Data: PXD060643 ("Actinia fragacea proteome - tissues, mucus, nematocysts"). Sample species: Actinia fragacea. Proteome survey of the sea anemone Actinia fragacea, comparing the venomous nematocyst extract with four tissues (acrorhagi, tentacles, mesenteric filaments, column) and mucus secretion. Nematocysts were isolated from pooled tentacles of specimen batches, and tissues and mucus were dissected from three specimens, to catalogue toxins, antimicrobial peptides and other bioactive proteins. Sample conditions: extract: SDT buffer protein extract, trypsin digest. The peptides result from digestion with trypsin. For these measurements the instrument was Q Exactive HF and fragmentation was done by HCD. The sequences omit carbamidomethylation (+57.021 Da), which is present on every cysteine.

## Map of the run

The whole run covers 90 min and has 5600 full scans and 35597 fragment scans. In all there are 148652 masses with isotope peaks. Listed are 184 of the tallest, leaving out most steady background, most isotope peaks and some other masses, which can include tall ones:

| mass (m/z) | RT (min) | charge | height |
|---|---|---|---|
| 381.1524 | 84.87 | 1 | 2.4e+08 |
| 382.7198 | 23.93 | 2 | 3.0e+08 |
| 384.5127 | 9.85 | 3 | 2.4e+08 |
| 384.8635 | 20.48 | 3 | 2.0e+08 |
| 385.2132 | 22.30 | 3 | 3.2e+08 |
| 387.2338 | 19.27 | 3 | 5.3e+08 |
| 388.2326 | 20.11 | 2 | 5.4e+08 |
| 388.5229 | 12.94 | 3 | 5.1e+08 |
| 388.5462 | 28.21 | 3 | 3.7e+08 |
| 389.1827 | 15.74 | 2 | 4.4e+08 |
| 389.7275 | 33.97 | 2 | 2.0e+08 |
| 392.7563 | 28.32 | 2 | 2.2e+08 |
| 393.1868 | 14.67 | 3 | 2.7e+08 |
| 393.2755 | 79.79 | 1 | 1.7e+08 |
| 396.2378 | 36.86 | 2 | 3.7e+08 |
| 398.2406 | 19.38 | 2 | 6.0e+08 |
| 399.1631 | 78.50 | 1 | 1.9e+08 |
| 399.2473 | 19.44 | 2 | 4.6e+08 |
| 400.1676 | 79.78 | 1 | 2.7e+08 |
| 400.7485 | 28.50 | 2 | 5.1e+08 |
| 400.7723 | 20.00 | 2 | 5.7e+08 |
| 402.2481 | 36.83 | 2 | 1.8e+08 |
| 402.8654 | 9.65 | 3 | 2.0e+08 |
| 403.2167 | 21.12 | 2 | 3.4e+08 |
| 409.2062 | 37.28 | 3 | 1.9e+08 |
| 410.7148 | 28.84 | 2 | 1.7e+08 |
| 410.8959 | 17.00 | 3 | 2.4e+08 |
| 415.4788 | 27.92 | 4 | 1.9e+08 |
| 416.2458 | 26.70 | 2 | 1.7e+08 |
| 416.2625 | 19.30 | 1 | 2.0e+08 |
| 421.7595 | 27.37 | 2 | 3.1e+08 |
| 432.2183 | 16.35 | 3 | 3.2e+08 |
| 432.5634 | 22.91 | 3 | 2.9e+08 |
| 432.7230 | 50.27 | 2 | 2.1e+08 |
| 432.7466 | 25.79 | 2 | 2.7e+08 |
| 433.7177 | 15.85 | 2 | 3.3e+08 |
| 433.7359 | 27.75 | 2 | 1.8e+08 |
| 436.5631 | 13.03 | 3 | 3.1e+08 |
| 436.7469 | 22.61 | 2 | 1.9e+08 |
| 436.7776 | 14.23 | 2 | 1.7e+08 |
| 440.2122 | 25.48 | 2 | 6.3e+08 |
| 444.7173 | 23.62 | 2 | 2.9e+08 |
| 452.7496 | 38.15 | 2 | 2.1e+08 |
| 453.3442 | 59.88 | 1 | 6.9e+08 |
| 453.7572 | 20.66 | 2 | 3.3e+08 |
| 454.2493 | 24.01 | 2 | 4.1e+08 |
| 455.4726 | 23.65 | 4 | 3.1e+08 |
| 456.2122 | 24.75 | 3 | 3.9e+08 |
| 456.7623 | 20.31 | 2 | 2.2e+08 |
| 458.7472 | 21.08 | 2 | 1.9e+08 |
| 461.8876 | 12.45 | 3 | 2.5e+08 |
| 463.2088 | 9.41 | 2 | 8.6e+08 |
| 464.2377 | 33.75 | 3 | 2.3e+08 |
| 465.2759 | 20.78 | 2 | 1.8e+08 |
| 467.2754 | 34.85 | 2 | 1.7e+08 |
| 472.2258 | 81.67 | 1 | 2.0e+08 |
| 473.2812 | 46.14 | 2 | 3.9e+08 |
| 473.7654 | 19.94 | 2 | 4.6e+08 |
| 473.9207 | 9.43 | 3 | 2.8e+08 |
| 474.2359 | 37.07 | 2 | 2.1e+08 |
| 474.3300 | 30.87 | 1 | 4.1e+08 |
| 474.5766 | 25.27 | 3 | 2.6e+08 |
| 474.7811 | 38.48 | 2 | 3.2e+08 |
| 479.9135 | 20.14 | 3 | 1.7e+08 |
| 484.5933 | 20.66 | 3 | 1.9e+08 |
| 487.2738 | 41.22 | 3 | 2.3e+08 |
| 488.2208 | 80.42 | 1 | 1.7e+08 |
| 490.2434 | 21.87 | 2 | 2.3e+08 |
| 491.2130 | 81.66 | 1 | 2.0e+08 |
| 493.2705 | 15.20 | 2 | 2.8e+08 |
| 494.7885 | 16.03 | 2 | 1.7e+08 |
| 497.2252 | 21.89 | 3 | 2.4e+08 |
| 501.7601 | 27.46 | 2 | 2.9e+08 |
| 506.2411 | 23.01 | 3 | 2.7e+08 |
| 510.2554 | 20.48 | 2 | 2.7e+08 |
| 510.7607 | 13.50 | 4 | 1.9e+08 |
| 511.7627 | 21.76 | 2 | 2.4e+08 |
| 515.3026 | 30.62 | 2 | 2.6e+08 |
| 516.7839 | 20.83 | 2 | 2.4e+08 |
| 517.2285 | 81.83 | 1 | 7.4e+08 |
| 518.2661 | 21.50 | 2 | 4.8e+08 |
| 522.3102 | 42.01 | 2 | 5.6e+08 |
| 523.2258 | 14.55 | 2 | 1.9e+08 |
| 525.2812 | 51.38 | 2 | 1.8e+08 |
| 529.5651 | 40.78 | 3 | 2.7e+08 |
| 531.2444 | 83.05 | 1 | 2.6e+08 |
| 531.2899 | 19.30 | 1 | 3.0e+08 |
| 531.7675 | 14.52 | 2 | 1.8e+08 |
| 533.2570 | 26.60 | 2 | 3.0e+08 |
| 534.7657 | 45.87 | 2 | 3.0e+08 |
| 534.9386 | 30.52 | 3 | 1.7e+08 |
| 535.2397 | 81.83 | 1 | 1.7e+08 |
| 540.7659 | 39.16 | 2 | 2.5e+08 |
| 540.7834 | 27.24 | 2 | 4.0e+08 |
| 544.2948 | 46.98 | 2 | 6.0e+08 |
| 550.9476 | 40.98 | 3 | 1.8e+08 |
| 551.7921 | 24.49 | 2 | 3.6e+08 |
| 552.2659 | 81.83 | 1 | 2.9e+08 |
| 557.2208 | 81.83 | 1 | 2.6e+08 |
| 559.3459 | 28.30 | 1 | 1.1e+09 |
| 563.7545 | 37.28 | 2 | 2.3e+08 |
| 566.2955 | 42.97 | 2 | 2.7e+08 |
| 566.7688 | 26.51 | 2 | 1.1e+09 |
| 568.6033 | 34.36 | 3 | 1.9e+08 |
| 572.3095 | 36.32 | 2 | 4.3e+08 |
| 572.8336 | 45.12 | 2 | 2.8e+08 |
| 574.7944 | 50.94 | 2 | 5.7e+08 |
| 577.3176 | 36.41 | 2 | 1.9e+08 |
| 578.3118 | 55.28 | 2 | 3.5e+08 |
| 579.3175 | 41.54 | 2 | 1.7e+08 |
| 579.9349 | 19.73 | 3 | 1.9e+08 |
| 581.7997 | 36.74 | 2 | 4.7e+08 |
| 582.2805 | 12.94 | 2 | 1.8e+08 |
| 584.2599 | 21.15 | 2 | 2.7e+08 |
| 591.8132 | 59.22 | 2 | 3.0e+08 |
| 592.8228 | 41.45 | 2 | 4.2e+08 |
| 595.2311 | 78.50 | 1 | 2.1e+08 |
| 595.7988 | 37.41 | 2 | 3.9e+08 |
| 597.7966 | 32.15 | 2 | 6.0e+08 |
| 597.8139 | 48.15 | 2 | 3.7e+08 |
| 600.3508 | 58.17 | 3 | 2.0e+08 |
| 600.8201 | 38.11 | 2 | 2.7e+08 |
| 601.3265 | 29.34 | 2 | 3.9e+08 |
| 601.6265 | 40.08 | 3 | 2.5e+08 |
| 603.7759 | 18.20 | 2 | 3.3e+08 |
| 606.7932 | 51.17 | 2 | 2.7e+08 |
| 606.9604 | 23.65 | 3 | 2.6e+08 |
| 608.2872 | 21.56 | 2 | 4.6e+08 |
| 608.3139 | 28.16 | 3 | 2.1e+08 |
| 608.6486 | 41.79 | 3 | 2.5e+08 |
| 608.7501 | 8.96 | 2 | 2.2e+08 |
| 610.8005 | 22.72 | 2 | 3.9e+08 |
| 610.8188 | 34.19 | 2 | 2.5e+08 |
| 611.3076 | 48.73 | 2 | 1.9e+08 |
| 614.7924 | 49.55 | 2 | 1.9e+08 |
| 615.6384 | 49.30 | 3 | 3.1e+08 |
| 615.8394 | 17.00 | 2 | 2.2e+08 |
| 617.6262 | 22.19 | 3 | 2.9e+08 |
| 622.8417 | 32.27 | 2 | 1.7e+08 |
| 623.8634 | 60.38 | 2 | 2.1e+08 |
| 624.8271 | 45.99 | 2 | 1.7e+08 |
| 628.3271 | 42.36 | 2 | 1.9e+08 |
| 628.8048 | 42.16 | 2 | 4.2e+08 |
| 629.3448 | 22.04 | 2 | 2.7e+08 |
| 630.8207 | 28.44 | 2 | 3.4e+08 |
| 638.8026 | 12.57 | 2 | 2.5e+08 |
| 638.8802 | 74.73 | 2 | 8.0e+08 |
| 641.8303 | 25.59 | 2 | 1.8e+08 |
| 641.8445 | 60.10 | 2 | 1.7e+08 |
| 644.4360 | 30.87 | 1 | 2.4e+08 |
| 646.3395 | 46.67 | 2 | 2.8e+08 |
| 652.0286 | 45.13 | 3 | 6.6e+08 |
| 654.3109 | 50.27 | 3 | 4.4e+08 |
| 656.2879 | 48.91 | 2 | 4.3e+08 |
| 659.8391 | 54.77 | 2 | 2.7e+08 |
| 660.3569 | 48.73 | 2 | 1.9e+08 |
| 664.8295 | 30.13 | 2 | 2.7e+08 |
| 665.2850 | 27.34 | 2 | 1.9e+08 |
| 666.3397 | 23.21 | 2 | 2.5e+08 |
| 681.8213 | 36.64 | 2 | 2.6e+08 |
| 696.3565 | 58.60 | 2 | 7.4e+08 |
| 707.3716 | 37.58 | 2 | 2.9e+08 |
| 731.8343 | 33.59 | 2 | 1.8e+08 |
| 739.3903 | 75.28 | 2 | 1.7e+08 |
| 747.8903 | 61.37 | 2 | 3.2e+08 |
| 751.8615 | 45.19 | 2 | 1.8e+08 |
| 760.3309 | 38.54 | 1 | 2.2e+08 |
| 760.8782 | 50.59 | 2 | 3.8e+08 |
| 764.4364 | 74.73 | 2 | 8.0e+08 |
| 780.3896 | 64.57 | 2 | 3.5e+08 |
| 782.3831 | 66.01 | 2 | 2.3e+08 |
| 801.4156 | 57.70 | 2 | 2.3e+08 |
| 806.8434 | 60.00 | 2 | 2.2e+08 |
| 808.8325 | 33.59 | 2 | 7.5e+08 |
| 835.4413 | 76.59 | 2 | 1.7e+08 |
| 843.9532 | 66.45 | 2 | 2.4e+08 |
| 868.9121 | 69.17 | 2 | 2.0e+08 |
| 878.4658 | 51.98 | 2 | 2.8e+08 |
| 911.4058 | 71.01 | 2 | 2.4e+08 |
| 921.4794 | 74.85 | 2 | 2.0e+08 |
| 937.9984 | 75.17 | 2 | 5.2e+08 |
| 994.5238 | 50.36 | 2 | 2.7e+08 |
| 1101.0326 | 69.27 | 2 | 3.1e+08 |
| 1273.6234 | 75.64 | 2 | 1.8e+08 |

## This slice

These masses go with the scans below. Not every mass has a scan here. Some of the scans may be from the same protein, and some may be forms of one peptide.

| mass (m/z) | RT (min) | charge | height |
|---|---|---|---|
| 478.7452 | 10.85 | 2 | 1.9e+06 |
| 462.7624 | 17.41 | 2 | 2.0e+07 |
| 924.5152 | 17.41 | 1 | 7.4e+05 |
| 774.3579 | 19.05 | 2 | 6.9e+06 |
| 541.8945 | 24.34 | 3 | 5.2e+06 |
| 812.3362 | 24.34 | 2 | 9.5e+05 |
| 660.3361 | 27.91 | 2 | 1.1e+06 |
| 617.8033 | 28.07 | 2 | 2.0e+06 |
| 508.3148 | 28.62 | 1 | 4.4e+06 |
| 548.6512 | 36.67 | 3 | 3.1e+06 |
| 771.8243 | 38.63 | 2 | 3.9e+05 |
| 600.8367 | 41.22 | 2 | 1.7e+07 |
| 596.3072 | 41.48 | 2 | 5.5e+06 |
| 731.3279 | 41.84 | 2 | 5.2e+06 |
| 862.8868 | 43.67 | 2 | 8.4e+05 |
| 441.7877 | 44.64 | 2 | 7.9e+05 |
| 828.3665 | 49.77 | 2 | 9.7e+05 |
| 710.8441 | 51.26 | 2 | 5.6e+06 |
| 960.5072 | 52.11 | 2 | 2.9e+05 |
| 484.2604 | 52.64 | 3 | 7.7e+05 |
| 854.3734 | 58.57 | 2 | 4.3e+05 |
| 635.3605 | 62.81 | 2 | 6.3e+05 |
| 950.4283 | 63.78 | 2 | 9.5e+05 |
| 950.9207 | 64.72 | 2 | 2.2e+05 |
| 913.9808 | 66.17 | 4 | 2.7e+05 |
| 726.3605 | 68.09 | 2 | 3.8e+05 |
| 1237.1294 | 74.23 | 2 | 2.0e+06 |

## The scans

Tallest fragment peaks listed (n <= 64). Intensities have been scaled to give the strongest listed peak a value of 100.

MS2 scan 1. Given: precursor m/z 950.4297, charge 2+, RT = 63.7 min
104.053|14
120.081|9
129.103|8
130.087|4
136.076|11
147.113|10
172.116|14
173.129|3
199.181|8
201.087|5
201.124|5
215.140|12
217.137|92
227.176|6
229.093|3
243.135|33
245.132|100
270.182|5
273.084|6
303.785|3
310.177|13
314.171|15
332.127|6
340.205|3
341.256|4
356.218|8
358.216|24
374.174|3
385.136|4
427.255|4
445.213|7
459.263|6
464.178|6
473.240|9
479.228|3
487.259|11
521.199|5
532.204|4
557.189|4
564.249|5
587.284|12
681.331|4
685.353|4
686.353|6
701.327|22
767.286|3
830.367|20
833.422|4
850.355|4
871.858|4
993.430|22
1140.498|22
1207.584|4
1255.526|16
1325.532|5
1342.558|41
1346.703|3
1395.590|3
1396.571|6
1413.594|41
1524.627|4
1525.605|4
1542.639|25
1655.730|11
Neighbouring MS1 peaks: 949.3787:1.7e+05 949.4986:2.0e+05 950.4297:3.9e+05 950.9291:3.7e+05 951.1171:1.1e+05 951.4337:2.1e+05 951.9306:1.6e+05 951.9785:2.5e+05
Suggested sequence: MLLEASDFYENNYYK (very strong)
Identified fragments:
  104.053 immonium M
  120.081 immonium F
  129.103 y1-H2O+
  130.087 y1-NH3+
  136.076 immonium Y
  147.113 y1+
  199.181 internal-LL-CO
  201.087 internal-EA
  215.140 internal-LE-CO
  217.137 a2+
  227.176 internal-LL
  229.093 internal-NN
  243.135 internal-LE
  245.132 b2+
  310.177 y2+
  314.171 internal-LEA
  340.205 b3-H2O+
  356.218 internal-LLE
  358.216 b3+
  427.255 internal-LLEA
  459.263 a4+
  473.240 y3+
  487.259 b4+
  521.199 internal-YENN
  587.284 y4+
  701.327 y5+
  830.367 y6+
  993.430 y7+
  1140.498 y8+
  1255.526 y9+
  1325.532 y10-NH3+
  1342.558 y10+
  1395.590 y11-H2O+
  1396.571 y11-NH3+
  1413.594 y11+
  1524.627 y12-H2O+
  1525.605 y12-NH3+
  1542.639 y12+
  1655.730 y13+

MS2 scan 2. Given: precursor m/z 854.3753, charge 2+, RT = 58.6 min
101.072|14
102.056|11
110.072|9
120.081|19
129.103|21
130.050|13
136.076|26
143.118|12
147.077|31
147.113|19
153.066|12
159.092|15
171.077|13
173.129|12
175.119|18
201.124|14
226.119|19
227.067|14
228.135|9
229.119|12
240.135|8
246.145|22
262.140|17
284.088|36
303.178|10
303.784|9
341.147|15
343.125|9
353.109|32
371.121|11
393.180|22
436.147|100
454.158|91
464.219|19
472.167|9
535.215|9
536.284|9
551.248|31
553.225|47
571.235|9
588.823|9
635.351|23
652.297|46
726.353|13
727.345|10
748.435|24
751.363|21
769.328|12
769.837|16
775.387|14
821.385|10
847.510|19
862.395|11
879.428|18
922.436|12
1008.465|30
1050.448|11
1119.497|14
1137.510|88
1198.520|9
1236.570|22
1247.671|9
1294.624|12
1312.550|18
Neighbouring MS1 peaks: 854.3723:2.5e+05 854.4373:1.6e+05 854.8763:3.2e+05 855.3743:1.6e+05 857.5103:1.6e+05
Suggested sequence: EN[-17.0265]GSTVEEQVTAAM[+15.9949]DK (moderate)
Identified fragments:
  101.072 immonium Q
  102.056 a1+
  129.103 y1-H2O+
  147.113 y1+
  173.129 internal-TV-CO
  201.124 internal-TV
  227.067 b2+
  228.135 internal-QV
  229.119 internal-VE
  262.140 y2+
  284.088 b3+
  343.125 a4+
  353.109 b4-H2O+
  371.121 b4+
  454.158 b5-H2O+
  472.167 b5+
  551.248 y5+
  553.225 b6-H2O+
  571.235 b6+
  652.297 y6+
  751.363 y7+
  862.395 y8-NH3+
  879.428 y8+
  1008.465 y9+
  1119.497 y10-H2O+
  1137.510 y10+
  1236.570 y11+

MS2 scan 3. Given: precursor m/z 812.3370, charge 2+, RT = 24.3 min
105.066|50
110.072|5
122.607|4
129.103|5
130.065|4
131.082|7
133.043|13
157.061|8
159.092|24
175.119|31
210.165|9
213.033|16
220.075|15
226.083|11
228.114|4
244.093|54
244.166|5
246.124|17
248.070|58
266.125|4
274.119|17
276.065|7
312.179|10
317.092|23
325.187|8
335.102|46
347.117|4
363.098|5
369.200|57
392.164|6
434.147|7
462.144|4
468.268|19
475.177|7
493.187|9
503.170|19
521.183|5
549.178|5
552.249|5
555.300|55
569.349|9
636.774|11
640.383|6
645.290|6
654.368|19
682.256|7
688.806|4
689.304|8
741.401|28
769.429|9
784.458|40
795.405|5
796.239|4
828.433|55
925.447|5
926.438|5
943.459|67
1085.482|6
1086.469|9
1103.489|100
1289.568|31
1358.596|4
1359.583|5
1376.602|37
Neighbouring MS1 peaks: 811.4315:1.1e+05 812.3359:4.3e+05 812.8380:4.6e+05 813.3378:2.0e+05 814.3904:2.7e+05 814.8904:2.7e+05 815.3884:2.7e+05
Suggested sequence: SCSWCDSSVSVGHR (very strong)
Identified fragments:
  110.072 immonium H
  133.043 immonium C(cam)
  159.092 immonium W
  175.119 y1+
  220.075 a2+
  246.124 internal-SW-CO
  248.070 b2+
  274.119 internal-SW
  276.065 internal-CD
  312.179 y2+
  317.092 b3-H2O+
  335.102 b3+
  347.117 internal-WC
  363.098 internal-CDS
  369.200 y3+
  434.147 internal-CSW
  462.144 internal-WCD
  468.268 y4+
  493.187 a4+
  503.170 b4-H2O+
  521.183 b4+
  549.178 internal-SWCD
  552.249 y10++
  555.300 y5+
  636.774 y11-NH3++
  645.290 y11++
  654.368 y6+
  688.806 y12++
  741.401 y7+
  796.239 b6+
  828.433 y8+
  925.447 y9-H2O+
  926.438 y9-NH3+
  943.459 y9+
  1085.482 y10-H2O+
  1086.469 y10-NH3+
  1103.489 y10+
  1289.568 y11+
  1358.596 y12-H2O+
  1359.583 y12-NH3+
  1376.602 y12+

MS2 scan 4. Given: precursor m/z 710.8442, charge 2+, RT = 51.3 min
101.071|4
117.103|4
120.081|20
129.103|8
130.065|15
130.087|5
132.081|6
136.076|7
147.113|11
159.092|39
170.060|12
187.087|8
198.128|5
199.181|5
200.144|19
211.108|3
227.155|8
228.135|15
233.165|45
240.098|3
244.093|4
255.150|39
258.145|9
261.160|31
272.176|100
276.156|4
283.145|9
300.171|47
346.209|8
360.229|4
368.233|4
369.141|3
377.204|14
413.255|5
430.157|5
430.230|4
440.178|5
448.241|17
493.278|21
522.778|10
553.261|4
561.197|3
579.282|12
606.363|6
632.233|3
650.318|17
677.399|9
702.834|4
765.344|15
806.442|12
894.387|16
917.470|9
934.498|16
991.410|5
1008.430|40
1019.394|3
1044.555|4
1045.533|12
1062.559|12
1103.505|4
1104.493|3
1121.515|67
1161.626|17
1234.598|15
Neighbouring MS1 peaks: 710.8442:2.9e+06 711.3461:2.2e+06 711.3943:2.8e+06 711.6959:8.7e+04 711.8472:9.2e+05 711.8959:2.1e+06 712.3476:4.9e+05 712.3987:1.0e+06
Suggested sequence: WLLNEDAMATEK (very strong)
Identified fragments:
  129.103 y1-H2O+
  130.087 y1-NH3+
  147.113 y1+
  159.092 immonium W
  228.135 internal-LN
  244.093 internal-NE
  258.145 y2-H2O+
  272.176 a2+
  276.156 y2+
  300.171 b2+
  377.204 y3+
  413.255 b3+
  430.157 internal-NEDA
  430.230 y4-H2O+
  448.241 y4+
  579.282 y5+
  650.318 y6+
  765.344 y7+
  894.387 y8+
  991.410 y9-NH3+
  1008.430 y9+
  1103.505 y10-H2O+
  1104.493 y10-NH3+
  1121.515 y10+
  1234.598 y11+

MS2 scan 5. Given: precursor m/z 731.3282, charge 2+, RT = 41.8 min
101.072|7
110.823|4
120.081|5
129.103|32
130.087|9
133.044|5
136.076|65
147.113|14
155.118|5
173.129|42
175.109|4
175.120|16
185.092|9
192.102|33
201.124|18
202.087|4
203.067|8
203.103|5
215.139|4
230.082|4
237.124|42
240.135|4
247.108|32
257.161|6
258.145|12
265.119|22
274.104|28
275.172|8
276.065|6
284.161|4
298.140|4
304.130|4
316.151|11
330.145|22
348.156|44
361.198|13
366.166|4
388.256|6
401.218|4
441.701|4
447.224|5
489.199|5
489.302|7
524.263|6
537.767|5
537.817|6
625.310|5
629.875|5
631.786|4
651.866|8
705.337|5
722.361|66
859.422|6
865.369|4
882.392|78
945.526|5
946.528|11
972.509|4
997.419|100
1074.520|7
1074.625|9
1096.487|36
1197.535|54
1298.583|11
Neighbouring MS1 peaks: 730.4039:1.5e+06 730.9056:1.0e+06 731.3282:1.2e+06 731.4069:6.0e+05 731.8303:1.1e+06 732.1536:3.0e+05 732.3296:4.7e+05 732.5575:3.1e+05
Suggested sequence: YTTVDCPTYWR (very strong)
Identified fragments:
  133.044 immonium C(cam)
  136.076 immonium Y
  173.129 internal-TV-CO
  175.109 internal-TT-CO
  175.120 y1+
  185.092 internal-TT-H2O
  201.124 internal-TV
  203.103 internal-TT
  237.124 a2+
  247.108 b2-H2O+
  265.119 b2+
  276.065 internal-DC
  298.140 internal-TVD-H2O
  316.151 internal-TVD
  348.156 b3-H2O+
  361.198 y2+
  366.166 b3+
  441.701 y6++
  447.224 b4-H2O+
  524.263 y3+
  625.310 y4+
  705.337 y5-NH3+
  722.361 y5+
  865.369 y6-NH3+
  882.392 y6+
  997.419 y7+
  1096.487 y8+
  1197.535 y9+
  1298.583 y10+
Another precursor seems to contribute: SDALKDDIITLQK/2 at m/z 730.40, with y1+ 147.113, b2+ 203.067, b3+ 274.104, y2+ 275.172, y3+ 388.256, y4+ 489.302, y8+ 945.526

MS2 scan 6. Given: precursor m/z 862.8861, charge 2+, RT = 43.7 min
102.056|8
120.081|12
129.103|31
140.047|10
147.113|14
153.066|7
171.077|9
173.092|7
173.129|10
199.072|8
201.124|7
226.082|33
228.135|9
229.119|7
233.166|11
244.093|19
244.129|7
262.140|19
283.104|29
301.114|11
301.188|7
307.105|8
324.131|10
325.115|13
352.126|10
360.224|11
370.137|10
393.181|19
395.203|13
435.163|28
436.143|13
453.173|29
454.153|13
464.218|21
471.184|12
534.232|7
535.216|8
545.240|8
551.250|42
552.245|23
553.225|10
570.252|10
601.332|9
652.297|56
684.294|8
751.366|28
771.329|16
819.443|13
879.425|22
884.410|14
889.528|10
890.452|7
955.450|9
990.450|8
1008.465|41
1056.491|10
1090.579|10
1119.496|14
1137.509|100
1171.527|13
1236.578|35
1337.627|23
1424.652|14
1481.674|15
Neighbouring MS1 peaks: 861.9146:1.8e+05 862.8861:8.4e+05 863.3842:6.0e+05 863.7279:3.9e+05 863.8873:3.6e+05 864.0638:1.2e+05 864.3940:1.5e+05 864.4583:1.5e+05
Suggested sequence: ENGSTVEEQVTAAM[+15.9949]DK (very strong)
Identified fragments:
  102.056 a1+
  129.103 y1-H2O+
  147.113 y1+
  173.092 internal-TA
  173.129 internal-TV-CO
  201.124 internal-TV
  226.082 b2-H2O+
  228.135 internal-QV
  229.119 internal-VE
  244.093 b2+
  244.129 y2-H2O+
  262.140 y2+
  283.104 b3-H2O+
  301.114 b3+
  370.137 b4-H2O+
  471.184 b5-H2O+
  551.250 y5+
  570.252 b6-H2O+
  652.297 y6+
  751.366 y7+
  879.425 y8+
  990.450 y9-H2O+
  1008.465 y9+
  1119.496 y10-H2O+
  1137.509 y10+
  1236.578 y11+
  1337.627 y12+
  1424.652 y13+
  1481.674 y14+

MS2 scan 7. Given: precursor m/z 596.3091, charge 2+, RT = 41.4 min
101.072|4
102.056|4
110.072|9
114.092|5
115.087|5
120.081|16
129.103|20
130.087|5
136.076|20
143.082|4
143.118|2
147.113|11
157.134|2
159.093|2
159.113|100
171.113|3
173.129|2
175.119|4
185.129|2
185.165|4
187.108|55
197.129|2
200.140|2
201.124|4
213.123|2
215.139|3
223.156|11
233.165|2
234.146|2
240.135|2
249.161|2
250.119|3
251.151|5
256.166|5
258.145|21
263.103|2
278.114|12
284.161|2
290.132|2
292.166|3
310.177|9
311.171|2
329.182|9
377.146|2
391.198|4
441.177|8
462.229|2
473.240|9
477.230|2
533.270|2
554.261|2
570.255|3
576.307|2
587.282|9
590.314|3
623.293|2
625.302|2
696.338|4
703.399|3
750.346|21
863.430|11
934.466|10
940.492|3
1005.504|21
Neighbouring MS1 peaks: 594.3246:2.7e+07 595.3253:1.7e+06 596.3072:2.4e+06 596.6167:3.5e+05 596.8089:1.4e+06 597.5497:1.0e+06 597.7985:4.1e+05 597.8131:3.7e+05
Suggested sequence: SVAAIYNYYK (very strong)
Identified fragments:
  115.087 internal-AA-CO
  129.103 y1-H2O+
  130.087 y1-NH3+
  136.076 immonium Y
  143.082 internal-AA
  143.118 internal-VA-CO
  147.113 y1+
  157.134 internal-AI-CO
  159.113 a2+
  171.113 internal-VA
  185.129 internal-AI
  187.108 b2+
  240.135 b3-H2O+
  250.119 internal-YN-CO
  256.166 internal-AAI
  258.145 b3+
  278.114 internal-YN
  292.166 y2-H2O+
  310.177 y2+
  311.171 b4-H2O+
  329.182 b4+
  391.198 internal-IYN
  441.177 internal-YNY
  473.240 y3+
  554.261 internal-IYNY
  570.255 y4-NH3+
  587.282 y4+
  750.346 y5+
  863.430 y6+
  934.466 y7+
  1005.504 y8+

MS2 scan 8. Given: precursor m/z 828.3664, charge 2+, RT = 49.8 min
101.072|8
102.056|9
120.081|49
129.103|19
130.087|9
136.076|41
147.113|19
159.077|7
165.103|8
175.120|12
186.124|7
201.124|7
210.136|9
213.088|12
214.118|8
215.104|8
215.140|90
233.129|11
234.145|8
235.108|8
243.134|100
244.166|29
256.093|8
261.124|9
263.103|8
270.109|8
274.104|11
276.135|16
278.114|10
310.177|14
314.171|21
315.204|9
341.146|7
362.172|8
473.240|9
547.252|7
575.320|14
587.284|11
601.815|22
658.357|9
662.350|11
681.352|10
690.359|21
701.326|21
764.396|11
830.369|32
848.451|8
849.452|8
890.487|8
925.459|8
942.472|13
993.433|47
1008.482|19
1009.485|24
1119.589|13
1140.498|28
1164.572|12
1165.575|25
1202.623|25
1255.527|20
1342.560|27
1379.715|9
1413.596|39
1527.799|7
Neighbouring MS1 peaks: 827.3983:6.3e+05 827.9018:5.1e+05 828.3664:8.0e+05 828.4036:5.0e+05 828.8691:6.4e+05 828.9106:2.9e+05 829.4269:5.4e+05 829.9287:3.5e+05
Against scan 1, this peptide measures about 244.13 Da lighter. Shared peaks include scan 1's y4+, y5+, y6+, y7+, y8+, y9+, y10+ and y11+. Shifted by that mass: scan 1's b4+ to 243.134 (b2+ here).
Suggested sequence: LEASDFYENNYYK (very strong)
Identified fragments:
  102.056 immonium E
  120.081 immonium F
  129.103 y1-H2O+
  130.087 y1-NH3+
  136.076 immonium Y
  147.113 y1+
  159.077 internal-AS
  215.140 a2+
  235.108 internal-DF-CO
  243.134 b2+
  256.093 internal-ASD-H2O
  263.103 internal-DF
  274.104 internal-ASD
  278.114 internal-NY
  310.177 y2+
  314.171 b3+
  473.240 y3+
  587.284 y4+
  701.326 y5+
  830.369 y6+
  993.433 y7+
  1140.498 y8+
  1255.527 y9+
  1342.560 y10+
  1413.596 y11+

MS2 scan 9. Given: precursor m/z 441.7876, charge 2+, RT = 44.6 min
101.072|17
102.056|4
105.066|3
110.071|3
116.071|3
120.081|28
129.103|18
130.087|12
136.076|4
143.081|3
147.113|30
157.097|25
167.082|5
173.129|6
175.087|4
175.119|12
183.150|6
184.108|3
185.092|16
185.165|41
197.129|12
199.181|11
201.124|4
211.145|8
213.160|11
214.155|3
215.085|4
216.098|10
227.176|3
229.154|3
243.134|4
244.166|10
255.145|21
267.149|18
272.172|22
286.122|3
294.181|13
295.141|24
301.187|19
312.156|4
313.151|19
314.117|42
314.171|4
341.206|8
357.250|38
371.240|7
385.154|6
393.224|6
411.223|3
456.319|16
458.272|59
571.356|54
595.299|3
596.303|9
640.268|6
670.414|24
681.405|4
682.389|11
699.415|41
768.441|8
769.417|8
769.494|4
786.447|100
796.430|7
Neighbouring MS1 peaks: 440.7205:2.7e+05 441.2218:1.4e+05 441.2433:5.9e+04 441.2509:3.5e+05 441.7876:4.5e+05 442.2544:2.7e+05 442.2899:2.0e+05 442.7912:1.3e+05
Suggested sequence: LVVDVPIK (very strong)
Identified fragments:
  129.103 y1-H2O+
  130.087 y1-NH3+
  147.113 y1+
  185.165 a2+
  213.160 b2+
  312.156 internal-DVP
  314.171 internal-VVD
  357.250 y3+
  411.223 internal-VDVP
  456.319 y4+
  670.414 y6+

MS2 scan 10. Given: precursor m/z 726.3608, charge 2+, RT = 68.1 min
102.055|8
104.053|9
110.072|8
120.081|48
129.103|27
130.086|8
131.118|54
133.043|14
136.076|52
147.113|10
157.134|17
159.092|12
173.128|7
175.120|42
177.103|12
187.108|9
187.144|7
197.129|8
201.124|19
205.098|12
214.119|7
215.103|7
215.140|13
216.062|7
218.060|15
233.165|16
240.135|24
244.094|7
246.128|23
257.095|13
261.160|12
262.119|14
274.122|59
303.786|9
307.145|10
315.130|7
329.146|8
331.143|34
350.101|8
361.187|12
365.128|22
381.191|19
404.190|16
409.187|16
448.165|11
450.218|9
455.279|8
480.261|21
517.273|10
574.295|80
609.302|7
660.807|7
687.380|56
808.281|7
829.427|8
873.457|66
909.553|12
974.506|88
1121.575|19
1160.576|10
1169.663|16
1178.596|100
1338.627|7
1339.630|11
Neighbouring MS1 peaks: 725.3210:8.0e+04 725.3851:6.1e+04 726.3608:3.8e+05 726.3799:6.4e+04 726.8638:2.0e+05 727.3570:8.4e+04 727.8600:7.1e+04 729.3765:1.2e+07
Suggested sequence: LCGFTWIGLNDR (very strong)
Identified fragments:
  120.081 immonium F
  133.043 immonium C(cam)
  159.092 immonium W
  175.120 y1+
  177.103 internal-GF-CO
  205.098 internal-GF
  218.060 internal-CG
  246.128 a2+
  274.122 b2+
  331.143 b3+
  365.128 internal-CGF
  404.190 y3+
  517.273 y4+
  574.295 y5+
  660.807 y11-H2O++
  687.380 y6+
  873.457 y7+
  974.506 y8+
  1121.575 y9+
  1160.576 y10-H2O+
  1178.596 y10+
  1338.627 y11+
  1339.630 y11+ iso1

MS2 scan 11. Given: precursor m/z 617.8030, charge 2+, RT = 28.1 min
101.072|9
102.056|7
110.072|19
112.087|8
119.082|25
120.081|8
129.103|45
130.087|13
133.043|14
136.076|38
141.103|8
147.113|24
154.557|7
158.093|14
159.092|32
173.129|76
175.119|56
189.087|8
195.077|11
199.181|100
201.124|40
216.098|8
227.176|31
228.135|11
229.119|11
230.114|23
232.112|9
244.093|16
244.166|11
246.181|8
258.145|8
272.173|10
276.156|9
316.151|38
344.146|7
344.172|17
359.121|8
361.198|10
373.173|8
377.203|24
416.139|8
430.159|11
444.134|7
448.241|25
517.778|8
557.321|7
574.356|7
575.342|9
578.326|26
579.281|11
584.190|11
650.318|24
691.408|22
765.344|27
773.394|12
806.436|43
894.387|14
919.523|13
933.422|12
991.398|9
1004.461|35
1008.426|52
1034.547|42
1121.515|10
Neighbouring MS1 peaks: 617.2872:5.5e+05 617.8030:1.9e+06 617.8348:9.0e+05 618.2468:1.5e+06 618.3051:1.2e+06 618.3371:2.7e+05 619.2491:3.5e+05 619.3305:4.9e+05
Against scan 4, this peptide measures about 186.08 Da lighter. Shared peaks include that scan's y3+, y4+, y5+, y6+, y7+, y8+, y9+ and y10+. Shifted by that mass: that scan's b3+ to 227.176 (b2+ here).
Suggested sequence: LLNEDAMATEK (very strong)
Identified fragments:
  102.056 immonium E
  129.103 y1-H2O+
  130.087 y1-NH3+
  147.113 y1+
  199.181 a2+
  227.176 b2+
  258.145 y2-H2O+
  276.156 y2+
  359.121 internal-NED
  377.203 y3+
  430.159 internal-NEDA
  448.241 y4+
  579.281 y5+
  650.318 y6+
  765.344 y7+
  894.387 y8+
  991.398 y9-NH3+
  1008.426 y9+
  1121.515 y10+

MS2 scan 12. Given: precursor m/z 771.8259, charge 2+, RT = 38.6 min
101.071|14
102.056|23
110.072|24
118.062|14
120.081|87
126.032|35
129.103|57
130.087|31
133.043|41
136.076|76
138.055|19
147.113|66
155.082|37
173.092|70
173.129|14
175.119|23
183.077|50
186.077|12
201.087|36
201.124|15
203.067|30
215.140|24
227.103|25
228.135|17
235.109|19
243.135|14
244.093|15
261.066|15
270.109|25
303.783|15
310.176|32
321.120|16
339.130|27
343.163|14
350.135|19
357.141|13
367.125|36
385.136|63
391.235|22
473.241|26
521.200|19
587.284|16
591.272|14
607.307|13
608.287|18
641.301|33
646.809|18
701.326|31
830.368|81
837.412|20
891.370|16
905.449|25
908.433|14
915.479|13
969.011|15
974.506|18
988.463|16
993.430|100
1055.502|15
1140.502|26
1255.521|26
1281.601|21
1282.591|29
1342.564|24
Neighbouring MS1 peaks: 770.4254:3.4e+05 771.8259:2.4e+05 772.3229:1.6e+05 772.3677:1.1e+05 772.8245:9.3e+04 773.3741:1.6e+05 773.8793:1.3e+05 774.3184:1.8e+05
Relative to scan 8, the neutral mass is about 113.08 Da lighter. The peaks in common include that scan's y3+, y4+, y5+, y6+, y7+, y8+, y9+ and y10+. Shifted by that mass: scan 8's b3+ to 201.087 (b2+ here).
Suggested sequence: EASDFYENNYYK (very strong)
Identified fragments:
  102.056 a1+
  120.081 immonium F
  129.103 y1-H2O+
  130.087 y1-NH3+
  136.076 immonium Y
  147.113 y1+
  173.092 a2+
  183.077 b2-H2O+
  201.087 b2+
  203.067 internal-SD
  244.093 internal-EN
  270.109 b3-H2O+
  310.176 y2+
  350.135 internal-SDF
  385.136 b4-H2O+
  473.241 y3+
  521.200 internal-YENN
  587.284 y4+
  701.326 y5+
  830.368 y6+
  993.430 y7+
  1140.502 y8+
  1255.521 y9+
  1342.564 y10+

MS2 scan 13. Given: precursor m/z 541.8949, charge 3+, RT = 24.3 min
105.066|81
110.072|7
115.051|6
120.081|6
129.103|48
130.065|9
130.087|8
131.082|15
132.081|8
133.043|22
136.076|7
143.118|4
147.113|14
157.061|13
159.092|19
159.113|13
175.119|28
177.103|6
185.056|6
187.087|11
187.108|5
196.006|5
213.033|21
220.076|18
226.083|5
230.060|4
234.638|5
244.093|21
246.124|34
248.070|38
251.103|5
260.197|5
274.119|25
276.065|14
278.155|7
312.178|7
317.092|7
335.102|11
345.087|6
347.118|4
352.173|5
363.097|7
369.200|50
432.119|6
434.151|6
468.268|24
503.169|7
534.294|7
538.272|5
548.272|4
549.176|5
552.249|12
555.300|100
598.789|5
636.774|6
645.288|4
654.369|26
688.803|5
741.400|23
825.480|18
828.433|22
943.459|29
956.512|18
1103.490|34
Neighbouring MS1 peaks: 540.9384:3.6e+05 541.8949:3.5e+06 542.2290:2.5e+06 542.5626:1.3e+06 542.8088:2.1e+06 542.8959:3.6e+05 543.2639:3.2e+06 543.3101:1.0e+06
The same neutral mass as scan 3, in a different charge state and at about the same time. Shared peaks include scan 3's y6+, y7+, y8+, y9+, y10+, y10++, y11++ and y12++.
Suggested sequence: SCSWCDSSVSVGHR (very strong)
Identified fragments:
  110.072 immonium H
  133.043 immonium C(cam)
  159.092 immonium W
  159.113 internal-SV-CO
  175.119 y1+
  187.108 internal-SV
  220.076 a2+
  230.060 b2-H2O+
  234.638 y4++
  246.124 internal-SW-CO
  248.070 b2+
  274.119 internal-SW
  276.065 internal-CD
  278.155 y5++
  312.178 y2+
  317.092 b3-H2O+
  335.102 b3+
  345.087 internal-CDS-H2O
  347.118 internal-WC
  352.173 y3-NH3+
  363.097 internal-CDS
  369.200 y3+
  434.151 internal-CSW
  468.268 y4+
  503.169 b4-H2O+
  538.272 y5-NH3+
  549.176 internal-SWCD
  552.249 y10++
  555.300 y5+
  636.774 y11-NH3++
  645.288 y11++
  654.369 y6+
  688.803 y12++
  741.400 y7+
  828.433 y8+
  943.459 y9+
  1103.490 y10+

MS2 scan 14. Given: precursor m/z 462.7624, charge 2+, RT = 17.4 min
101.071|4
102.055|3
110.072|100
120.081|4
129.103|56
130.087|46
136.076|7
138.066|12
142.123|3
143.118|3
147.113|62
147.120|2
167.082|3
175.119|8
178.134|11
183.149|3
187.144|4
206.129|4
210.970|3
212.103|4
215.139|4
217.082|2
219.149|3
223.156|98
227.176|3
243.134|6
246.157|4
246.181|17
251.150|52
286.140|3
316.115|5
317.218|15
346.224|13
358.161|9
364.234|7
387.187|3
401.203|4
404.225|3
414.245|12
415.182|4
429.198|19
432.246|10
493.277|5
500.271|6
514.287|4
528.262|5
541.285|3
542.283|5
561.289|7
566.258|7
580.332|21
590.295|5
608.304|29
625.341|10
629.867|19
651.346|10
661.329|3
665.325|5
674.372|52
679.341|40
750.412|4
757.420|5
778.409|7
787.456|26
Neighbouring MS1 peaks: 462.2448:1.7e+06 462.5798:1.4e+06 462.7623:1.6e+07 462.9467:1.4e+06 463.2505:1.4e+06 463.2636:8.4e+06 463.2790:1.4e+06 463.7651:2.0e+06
Suggested sequence: HILEDAVK (very strong)
Identified fragments:
  102.055 immonium E
  110.072 immonium H
  129.103 y1-H2O+
  130.087 y1-NH3+
  147.113 y1+
  215.139 internal-LE-CO
  223.156 a2+
  227.176 internal-IL
  243.134 internal-LE
  246.181 y2+
  251.150 b2+
  286.140 internal-DAV
  316.115 internal-EDA
  317.218 y3+
  346.224 b3-H2O+
  358.161 internal-LED
  364.234 b3+
  415.182 internal-EDAV
  429.198 internal-LEDA
  432.246 y4+
  493.277 b4+
  561.289 y5+
  590.295 b5-H2O+
  608.304 b5+
  651.346 a6+
  661.329 b6-H2O+
  674.372 y6+
  679.341 b6+
  750.412 a7+
  778.409 b7+
  787.456 y7+

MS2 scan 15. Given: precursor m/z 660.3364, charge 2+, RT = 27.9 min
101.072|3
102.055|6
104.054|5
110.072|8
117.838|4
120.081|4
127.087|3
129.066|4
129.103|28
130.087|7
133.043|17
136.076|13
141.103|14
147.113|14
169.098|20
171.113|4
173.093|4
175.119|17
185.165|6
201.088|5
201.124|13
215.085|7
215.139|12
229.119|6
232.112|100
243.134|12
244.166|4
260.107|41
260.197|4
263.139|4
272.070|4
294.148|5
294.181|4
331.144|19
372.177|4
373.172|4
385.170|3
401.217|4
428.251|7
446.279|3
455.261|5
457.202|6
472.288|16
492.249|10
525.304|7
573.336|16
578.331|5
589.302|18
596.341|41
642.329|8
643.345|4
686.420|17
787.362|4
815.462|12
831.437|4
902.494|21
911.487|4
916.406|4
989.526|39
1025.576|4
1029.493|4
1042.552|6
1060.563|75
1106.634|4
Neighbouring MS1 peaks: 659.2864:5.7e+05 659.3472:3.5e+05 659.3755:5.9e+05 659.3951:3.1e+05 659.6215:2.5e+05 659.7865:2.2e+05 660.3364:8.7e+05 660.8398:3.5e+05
Suggested sequence: CVASSEITPTVR (very strong)
Identified fragments:
  102.055 immonium E
  133.043 a1+
  171.113 internal-VA
  175.119 y1+
  201.124 internal-TV
  215.139 internal-IT
  232.112 a2+
  243.134 internal-EI
  260.107 b2+
  331.144 b3+
  455.261 y4-NH3+
  472.288 y4+
  573.336 y5+
  686.420 y6+
  815.462 y7+
  902.494 y8+
  989.526 y9+
  1042.552 y10-H2O+
  1060.563 y10+

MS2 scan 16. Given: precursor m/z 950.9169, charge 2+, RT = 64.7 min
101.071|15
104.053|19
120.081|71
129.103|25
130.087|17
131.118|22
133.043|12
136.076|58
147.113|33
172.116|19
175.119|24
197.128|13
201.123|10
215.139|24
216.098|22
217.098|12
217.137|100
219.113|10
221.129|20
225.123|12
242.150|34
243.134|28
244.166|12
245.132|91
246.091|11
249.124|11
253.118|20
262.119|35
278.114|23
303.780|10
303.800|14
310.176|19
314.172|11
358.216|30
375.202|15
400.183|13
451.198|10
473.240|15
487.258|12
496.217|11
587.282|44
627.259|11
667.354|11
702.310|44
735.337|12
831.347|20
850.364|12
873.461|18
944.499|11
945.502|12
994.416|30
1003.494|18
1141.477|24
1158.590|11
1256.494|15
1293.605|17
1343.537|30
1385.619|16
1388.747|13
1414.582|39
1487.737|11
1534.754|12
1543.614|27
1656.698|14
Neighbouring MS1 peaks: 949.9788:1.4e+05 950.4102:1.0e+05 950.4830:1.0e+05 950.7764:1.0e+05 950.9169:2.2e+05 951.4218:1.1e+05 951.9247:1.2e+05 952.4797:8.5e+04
Relative to scan 1, the neutral mass is about 0.97 Da heavier. The peaks in common include scan 1's b2+, b3+, b4+, y1+, y2+, y3+ and y4+. Shifted by that mass: that scan's y5+ to 702.310, y6+ to 831.347, y7+ to 994.416, y8+ to 1141.477, y10+ to 1343.537.
Suggested sequence: MLLEASDFYEN[+0.9840]NYYK (strong); MLLEASDFYENN[+0.9840]YYK (very weak)
Identified fragments under the best match:
  104.053 immonium M
  120.081 immonium F
  129.103 y1-H2O+
  130.087 y1-NH3+
  136.076 immonium Y
  147.113 y1+
  215.139 internal-LE-CO
  217.137 a2+
  225.123 internal-LE-H2O
  243.134 internal-LE
  245.132 b2+
  278.114 internal-NY
  310.176 y2+
  314.172 internal-LEA
  358.216 b3+
  473.240 y3+
  487.258 b4+
  587.282 y4+
  702.310 y5+
  831.347 y6+
  994.416 y7+
  1141.477 y8+
  1343.537 y10+
  1414.582 y11+
  1543.614 y12+
  1656.698 y13+

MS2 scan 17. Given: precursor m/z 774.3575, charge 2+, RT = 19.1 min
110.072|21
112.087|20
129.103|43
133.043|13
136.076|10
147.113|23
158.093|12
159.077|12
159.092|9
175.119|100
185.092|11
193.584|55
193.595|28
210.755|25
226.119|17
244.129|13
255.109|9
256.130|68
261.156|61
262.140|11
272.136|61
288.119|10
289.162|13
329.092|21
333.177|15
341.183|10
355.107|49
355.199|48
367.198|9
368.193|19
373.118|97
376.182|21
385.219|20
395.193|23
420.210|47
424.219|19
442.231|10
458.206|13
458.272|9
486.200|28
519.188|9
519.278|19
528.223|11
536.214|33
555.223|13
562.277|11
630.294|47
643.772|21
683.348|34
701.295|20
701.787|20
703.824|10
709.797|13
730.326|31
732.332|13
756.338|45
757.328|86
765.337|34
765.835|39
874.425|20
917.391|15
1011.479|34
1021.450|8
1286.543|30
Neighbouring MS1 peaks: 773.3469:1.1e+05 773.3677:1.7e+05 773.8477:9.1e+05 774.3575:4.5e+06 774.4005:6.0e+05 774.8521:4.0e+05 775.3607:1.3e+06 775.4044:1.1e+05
Suggested sequence: TGEWRPFHCDNK at M+1 (strong)
Identified fragments:
  110.072 immonium H
  112.087 immonium R-NH3
  129.103 y1-H2O+
  133.043 immonium C(cam)
  147.113 y1+
  159.077 b2+
  159.092 immonium W
  244.129 y2-NH3+
  261.156 y2+
  288.119 b3+
  376.182 y3+
  519.188 y4-NH3+
  536.214 y4+
  630.294 b5+
  643.772 b10++
  765.337 p-NH3++
  765.835 p-NH3++ iso1
  874.425 b7+
  917.391 y7+
  1011.479 b8+
  1286.543 b10+

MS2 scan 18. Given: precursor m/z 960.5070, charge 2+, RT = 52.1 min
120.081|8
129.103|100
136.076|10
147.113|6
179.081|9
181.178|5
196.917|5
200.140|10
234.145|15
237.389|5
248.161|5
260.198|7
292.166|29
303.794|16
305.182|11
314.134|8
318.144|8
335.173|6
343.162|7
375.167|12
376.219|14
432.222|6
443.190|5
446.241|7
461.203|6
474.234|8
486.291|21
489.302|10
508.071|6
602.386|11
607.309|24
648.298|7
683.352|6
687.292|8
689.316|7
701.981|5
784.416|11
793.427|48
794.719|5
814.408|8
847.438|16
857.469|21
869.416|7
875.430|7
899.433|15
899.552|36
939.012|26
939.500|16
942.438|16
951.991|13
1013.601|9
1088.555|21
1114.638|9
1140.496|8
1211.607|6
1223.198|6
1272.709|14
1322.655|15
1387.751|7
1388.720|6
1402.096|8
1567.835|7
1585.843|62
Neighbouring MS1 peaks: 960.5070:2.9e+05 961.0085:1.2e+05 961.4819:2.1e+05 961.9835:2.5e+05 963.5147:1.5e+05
Suggested sequence: [+43.0058]-YKPTDGTTNPSLILAASK (strong)
Identified fragments:
  129.103 y1-H2O+
  136.076 immonium Y
  147.113 y1+
  179.081 a1+
  234.145 y2+
  305.182 y3+
  314.134 internal-PTD
  318.144 b2-NH3+
  335.173 b2+
  376.219 y4+
  432.222 b3+
  489.302 y5+
  602.386 y6+
  648.298 b5+
  784.416 y16-H2O++
  793.427 y16++
  857.469 y17++
  899.552 y9+
  951.991 p-NH3++
  1013.601 y10+
  1114.638 y11+
  1272.709 y13+
  1387.751 y14+
  1567.835 y16-H2O+
  1585.843 y16+

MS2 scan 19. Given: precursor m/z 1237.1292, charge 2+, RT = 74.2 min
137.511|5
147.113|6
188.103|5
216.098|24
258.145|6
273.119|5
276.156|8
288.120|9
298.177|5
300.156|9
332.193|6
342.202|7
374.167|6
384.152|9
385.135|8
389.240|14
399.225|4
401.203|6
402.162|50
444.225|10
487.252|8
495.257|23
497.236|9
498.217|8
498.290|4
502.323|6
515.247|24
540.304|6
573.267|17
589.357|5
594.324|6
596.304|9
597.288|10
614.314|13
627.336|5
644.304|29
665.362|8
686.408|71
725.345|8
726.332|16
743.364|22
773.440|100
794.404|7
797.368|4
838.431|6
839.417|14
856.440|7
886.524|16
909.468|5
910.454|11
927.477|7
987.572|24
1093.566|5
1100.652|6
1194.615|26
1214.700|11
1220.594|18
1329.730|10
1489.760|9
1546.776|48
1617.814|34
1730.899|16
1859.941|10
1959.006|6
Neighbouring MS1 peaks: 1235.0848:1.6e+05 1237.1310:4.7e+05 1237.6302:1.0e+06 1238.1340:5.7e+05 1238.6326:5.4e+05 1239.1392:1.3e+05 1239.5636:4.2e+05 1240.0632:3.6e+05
Suggested sequence: NTGEIVELAGCDNLTISPSLLEK (very strong)
Identified fragments:
  147.113 y1+
  188.103 a2+
  216.098 b2+
  258.145 y2-H2O+
  273.119 b3+
  276.156 y2+
  288.120 internal-TGE
  298.177 internal-ISP
  300.156 internal-GEI
  342.202 internal-EIV
  374.167 a4+
  384.152 b4-H2O+
  385.135 b4-NH3+
  389.240 y3+
  399.225 internal-GEIV
  401.203 internal-TGEI
  402.162 b4+
  487.252 a5+
  497.236 b5-H2O+
  498.217 b5-NH3+
  502.323 y4+
  515.247 b5+
  540.304 internal-PSLLE
  589.357 y5+
  596.304 b6-H2O+
  597.288 b6-NH3+
  614.314 b6+
  665.362 y12++
  686.408 y6+
  725.345 b7-H2O+
  726.332 b7-NH3+
  773.440 y7+
  838.431 b8-H2O+
  839.417 b8-NH3+
  856.440 b8+
  886.524 y8+
  909.468 b9-H2O+
  910.454 b9-NH3+
  927.477 b9+
  987.572 y9+
  1100.652 y10+
  1214.700 y11+
  1329.730 y12+
  1489.760 y13+
  1546.776 y14+
  1617.814 y15+
  1730.899 y16+
  1859.941 y17+
  1959.006 y18+

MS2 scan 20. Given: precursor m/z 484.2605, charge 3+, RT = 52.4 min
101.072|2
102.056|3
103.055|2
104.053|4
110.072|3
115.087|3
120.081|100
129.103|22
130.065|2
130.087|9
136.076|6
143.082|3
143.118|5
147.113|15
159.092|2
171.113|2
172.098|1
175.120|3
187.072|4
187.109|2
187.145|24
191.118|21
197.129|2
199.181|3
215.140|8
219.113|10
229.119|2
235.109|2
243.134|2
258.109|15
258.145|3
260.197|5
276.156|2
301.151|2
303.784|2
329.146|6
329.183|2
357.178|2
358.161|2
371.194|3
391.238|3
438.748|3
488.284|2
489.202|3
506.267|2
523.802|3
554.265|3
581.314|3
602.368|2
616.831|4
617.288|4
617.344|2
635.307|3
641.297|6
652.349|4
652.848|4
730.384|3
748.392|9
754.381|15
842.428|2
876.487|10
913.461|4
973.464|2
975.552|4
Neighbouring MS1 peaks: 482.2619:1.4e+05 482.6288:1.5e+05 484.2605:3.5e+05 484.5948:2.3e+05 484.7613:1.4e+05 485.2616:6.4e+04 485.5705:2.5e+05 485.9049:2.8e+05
Suggested sequence: FAADAVKLEDMIK (very strong)
Identified fragments:
  102.056 immonium E
  104.053 immonium M
  115.087 internal-AA-CO
  120.081 immonium F
  129.103 y1-H2O+
  130.087 y1-NH3+
  143.082 internal-AA
  143.118 internal-AV-CO
  147.113 y1+
  171.113 internal-AV
  187.072 internal-AD
  191.118 a2+
  215.140 internal-LE-CO
  219.113 b2+
  243.134 internal-LE
  258.109 internal-AAD
  260.197 y2+
  329.146 internal-AADA
  357.178 internal-ADAV
  358.161 internal-LED
  391.238 y3+
  438.748 y7++
  488.284 y8++
  489.202 internal-LEDM
  506.267 y4+
  523.802 y9++
  581.314 y10++
  616.831 y11++
  635.307 y5+
  652.349 y12++
  652.848 y12++ iso1
  730.384 y6-H2O+
  748.392 y6+
  876.487 y7+
  975.552 y8+

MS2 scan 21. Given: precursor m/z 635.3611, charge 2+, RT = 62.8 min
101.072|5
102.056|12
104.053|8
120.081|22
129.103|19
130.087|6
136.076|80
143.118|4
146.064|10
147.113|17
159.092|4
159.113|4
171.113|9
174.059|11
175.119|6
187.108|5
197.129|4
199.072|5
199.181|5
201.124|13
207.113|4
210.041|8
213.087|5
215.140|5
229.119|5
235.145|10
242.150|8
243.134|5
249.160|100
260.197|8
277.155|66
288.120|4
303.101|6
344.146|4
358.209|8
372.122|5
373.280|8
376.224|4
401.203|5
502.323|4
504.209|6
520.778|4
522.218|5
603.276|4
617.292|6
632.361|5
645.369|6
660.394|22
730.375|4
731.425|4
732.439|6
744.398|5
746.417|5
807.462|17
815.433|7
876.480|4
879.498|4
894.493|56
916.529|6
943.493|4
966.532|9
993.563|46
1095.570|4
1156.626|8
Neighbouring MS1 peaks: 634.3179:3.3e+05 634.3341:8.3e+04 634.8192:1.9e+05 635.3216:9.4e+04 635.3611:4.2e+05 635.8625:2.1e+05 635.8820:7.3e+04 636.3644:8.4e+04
Suggested sequence: LYVSFGTEILK (very strong)
Identified fragments:
  102.056 immonium E
  120.081 immonium F
  129.103 y1-H2O+
  130.087 y1-NH3+
  136.076 immonium Y
  147.113 y1+
  159.113 internal-VS-CO
  187.108 internal-VS
  215.140 internal-EI-CO
  243.134 internal-EI
  249.160 a2+
  260.197 y2+
  277.155 b2+
  288.120 internal-GTE
  358.209 b3-H2O+
  373.280 y3+
  376.224 b3+
  401.203 internal-GTEI
  502.323 y4+
  660.394 y6+
  807.462 y7+
  876.480 y8-H2O+
  894.493 y8+
  993.563 y9+
  1156.626 y10+

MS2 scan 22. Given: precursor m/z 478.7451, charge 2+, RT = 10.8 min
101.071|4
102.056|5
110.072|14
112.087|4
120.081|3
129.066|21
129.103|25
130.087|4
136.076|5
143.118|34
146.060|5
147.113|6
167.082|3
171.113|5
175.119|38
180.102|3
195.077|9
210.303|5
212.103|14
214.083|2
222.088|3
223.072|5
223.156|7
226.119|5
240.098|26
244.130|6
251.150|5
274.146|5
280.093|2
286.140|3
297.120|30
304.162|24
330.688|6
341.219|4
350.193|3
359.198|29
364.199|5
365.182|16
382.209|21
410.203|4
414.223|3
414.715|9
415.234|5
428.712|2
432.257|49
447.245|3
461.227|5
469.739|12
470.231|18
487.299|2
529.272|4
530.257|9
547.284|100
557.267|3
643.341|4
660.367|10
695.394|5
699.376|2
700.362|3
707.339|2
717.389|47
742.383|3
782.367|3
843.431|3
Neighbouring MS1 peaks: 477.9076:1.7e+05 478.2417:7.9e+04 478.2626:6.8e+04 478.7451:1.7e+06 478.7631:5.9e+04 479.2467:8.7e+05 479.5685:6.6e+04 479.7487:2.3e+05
Suggested sequence: [-17.0265]-QQGIDKER (very strong)
Identified fragments:
  101.071 immonium Q
  102.056 immonium E
  112.087 immonium R-NH3
  143.118 internal-GI-CO
  171.113 internal-GI
  175.119 y1+
  212.103 a2+
  222.088 b2-H2O+
  223.072 b2-NH3+
  240.098 b2+
  244.130 internal-DK
  274.146 y4++
  280.093 b3-NH3+
  286.140 internal-GID
  297.120 b3+
  304.162 y2+
  330.688 y5++
  350.193 y6-H2O++
  359.198 y6++
  382.209 a4+
  410.203 b4+
  414.223 y7-H2O++
  414.715 y7-NH3++
  415.234 y3-NH3+
  432.257 y3+
  469.739 p-H2O++
  470.231 p-NH3++
  529.272 y4-H2O+
  530.257 y4-NH3+
  547.284 y4+
  643.341 y5-NH3+
  660.367 y5+
  699.376 y6-H2O+
  700.362 y6-NH3+
  717.389 y6+
  782.367 b7+

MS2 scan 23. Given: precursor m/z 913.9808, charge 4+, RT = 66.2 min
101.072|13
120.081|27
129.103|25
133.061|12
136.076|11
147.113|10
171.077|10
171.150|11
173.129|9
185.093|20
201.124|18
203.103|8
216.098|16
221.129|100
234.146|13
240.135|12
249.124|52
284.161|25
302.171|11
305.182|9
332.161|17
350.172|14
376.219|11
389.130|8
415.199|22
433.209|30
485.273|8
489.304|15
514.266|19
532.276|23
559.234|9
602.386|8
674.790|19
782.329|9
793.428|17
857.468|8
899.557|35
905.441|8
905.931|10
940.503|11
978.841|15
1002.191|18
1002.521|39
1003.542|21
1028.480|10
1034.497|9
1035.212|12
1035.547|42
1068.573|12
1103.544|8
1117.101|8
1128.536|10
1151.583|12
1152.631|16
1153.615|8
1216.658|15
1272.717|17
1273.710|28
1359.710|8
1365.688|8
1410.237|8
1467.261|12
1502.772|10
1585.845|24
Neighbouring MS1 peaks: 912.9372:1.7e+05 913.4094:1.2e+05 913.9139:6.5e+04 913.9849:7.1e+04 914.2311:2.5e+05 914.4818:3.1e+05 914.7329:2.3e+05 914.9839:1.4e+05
Against scan 18, the neutral mass is about 1732.89 Da heavier. Shared peaks include scan 18's y4+, y5+, y6+, y9+, y13+, y16+, y16++ and y17++.
Suggested sequence: TFTTVVADTGDIQAIDKYKPTDGTTNPSLILAASK (very strong)
Identified fragments:
  101.072 immonium Q
  120.081 immonium F
  129.103 y1-H2O+
  136.076 immonium Y
  147.113 y1+
  173.129 internal-TV-CO
  185.093 internal-PS
  201.124 internal-TV
  203.103 internal-TT
  216.098 internal-TN
  221.129 a2+
  234.146 y2+
  249.124 b2+
  284.161 internal-TTV-H2O
  302.171 internal-TTV
  305.182 y3+
  332.161 b3-H2O+
  350.172 b3+
  376.219 y4+
  389.130 internal-DTGD
  433.209 b4-H2O+
  489.304 y5+
  532.276 b5-H2O+
  602.386 y6+
  793.428 y16++
  857.468 y17++
  899.557 y9+
  1002.191 y29+++
  1002.521 y29+++ iso1
  1035.212 y30+++
  1117.101 y21++
  1152.631 y22++
  1216.658 y23++
  1272.717 y13+
  1467.261 y28++
  1502.772 y29++
  1585.845 y16+

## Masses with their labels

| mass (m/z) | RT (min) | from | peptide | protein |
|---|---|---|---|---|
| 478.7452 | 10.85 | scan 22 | [-17.0265]-QQGIDKER | Transaldolase (A0A6P8IA19) |
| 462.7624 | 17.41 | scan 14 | HILEDAVK | Transaldolase (A0A6P8IA19) |
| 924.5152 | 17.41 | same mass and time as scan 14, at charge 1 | HILEDAVK | Transaldolase (A0A6P8IA19) |
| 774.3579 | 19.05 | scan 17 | TGEWRPFHCDNK at M+1 | Uncharacterized protein LOC116303434 isoform X1 (A0A6P8IP60) |
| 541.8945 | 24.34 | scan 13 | SCSWCDSSVSVGHR | Uncharacterized protein LOC116303434 isoform X1 (A0A6P8IP60) |
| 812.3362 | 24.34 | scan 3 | SCSWCDSSVSVGHR | Uncharacterized protein LOC116303434 isoform X1 (A0A6P8IP60) |
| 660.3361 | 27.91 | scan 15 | CVASSEITPTVR | receptor protein-tyrosine kinase (A0A6P8IFB4) |
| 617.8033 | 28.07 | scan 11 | LLNEDAMATEK | Transaldolase (A0A6P8IA19) |
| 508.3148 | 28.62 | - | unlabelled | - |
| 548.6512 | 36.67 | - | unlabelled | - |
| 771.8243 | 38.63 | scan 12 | EASDFYENNYYK | Uncharacterized protein LOC116303434 isoform X1 (A0A6P8IP60) |
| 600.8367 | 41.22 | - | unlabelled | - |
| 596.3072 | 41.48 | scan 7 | SVAAIYNYYK | Transaldolase (A0A6P8IA19) |
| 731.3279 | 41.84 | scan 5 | YTTVDCPTYWR | Uncharacterized protein LOC116303434 isoform X1 (A0A6P8IP60) |
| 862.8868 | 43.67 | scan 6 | ENGSTVEEQVTAAM[+15.9949]DK | Transaldolase (A0A6P8IA19) |
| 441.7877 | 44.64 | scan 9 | LVVDVPIK | receptor protein-tyrosine kinase (A0A6P8IFB4) |
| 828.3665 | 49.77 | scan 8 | LEASDFYENNYYK | Uncharacterized protein LOC116303434 isoform X1 (A0A6P8IP60) |
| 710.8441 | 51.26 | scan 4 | WLLNEDAMATEK | Transaldolase (A0A6P8IA19) |
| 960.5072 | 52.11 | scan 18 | [+43.0058]-YKPTDGTTNPSLILAASK | Transaldolase (A0A6P8IA19) |
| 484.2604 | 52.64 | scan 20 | FAADAVKLEDMIK | Transaldolase (A0A6P8IA19) |
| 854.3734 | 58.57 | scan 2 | EN[-17.0265]GSTVEEQVTAAM[+15.9949]DK (uncertain) | Transaldolase (A0A6P8IA19), if the peptide is right |
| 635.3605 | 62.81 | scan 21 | LYVSFGTEILK | Transaldolase (A0A6P8IA19) |
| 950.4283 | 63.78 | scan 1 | MLLEASDFYENNYYK | Uncharacterized protein LOC116303434 isoform X1 (A0A6P8IP60) |
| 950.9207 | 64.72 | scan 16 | MLLEASDFYEN[+0.9840]NYYK (site uncertain) | Uncharacterized protein LOC116303434 isoform X1 (A0A6P8IP60) |
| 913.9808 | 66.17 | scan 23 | TFTTVVADTGDIQAIDKYKPTDGTTNPSLILAASK | Transaldolase (A0A6P8IA19) |
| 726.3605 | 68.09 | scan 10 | LCGFTWIGLNDR | Uncharacterized protein LOC116303434 isoform X1 (A0A6P8IP60) |
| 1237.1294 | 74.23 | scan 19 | NTGEIVELAGCDNLTISPSLLEK | Transaldolase (A0A6P8IA19) |

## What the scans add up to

- Scans 1, 3, 5, 8, 10, 12, 13, 16 and 17: 7 peptides of Uncharacterized protein LOC116303434 isoform X1 (LOC116303434, A0A6P8IP60, Actinia tenebrosa). These scans cover residues 306-319, 424-438, 453-463, 515-526 and 570-581 of its 720 residues.
- Scans 4, 6, 7, 11, 14, 18, 19, 20, 21, 22 and 23: 11 peptides of Transaldolase (LOC116300238, A0A6P8IA19, Actinia tenebrosa). These scans cover residues 10-44, 50-57, 61-87, 121-128, 205-214, 229-251, 285-296 and 304-316 of its 322 residues. Scan 2 may belong here too.
- Scans 9 and 15: 2 peptides of receptor protein-tyrosine kinase (LOC116300656, A0A6P8IFB4, Actinia tenebrosa). These scans cover residues 68-79 and 134-141 of its 715 residues.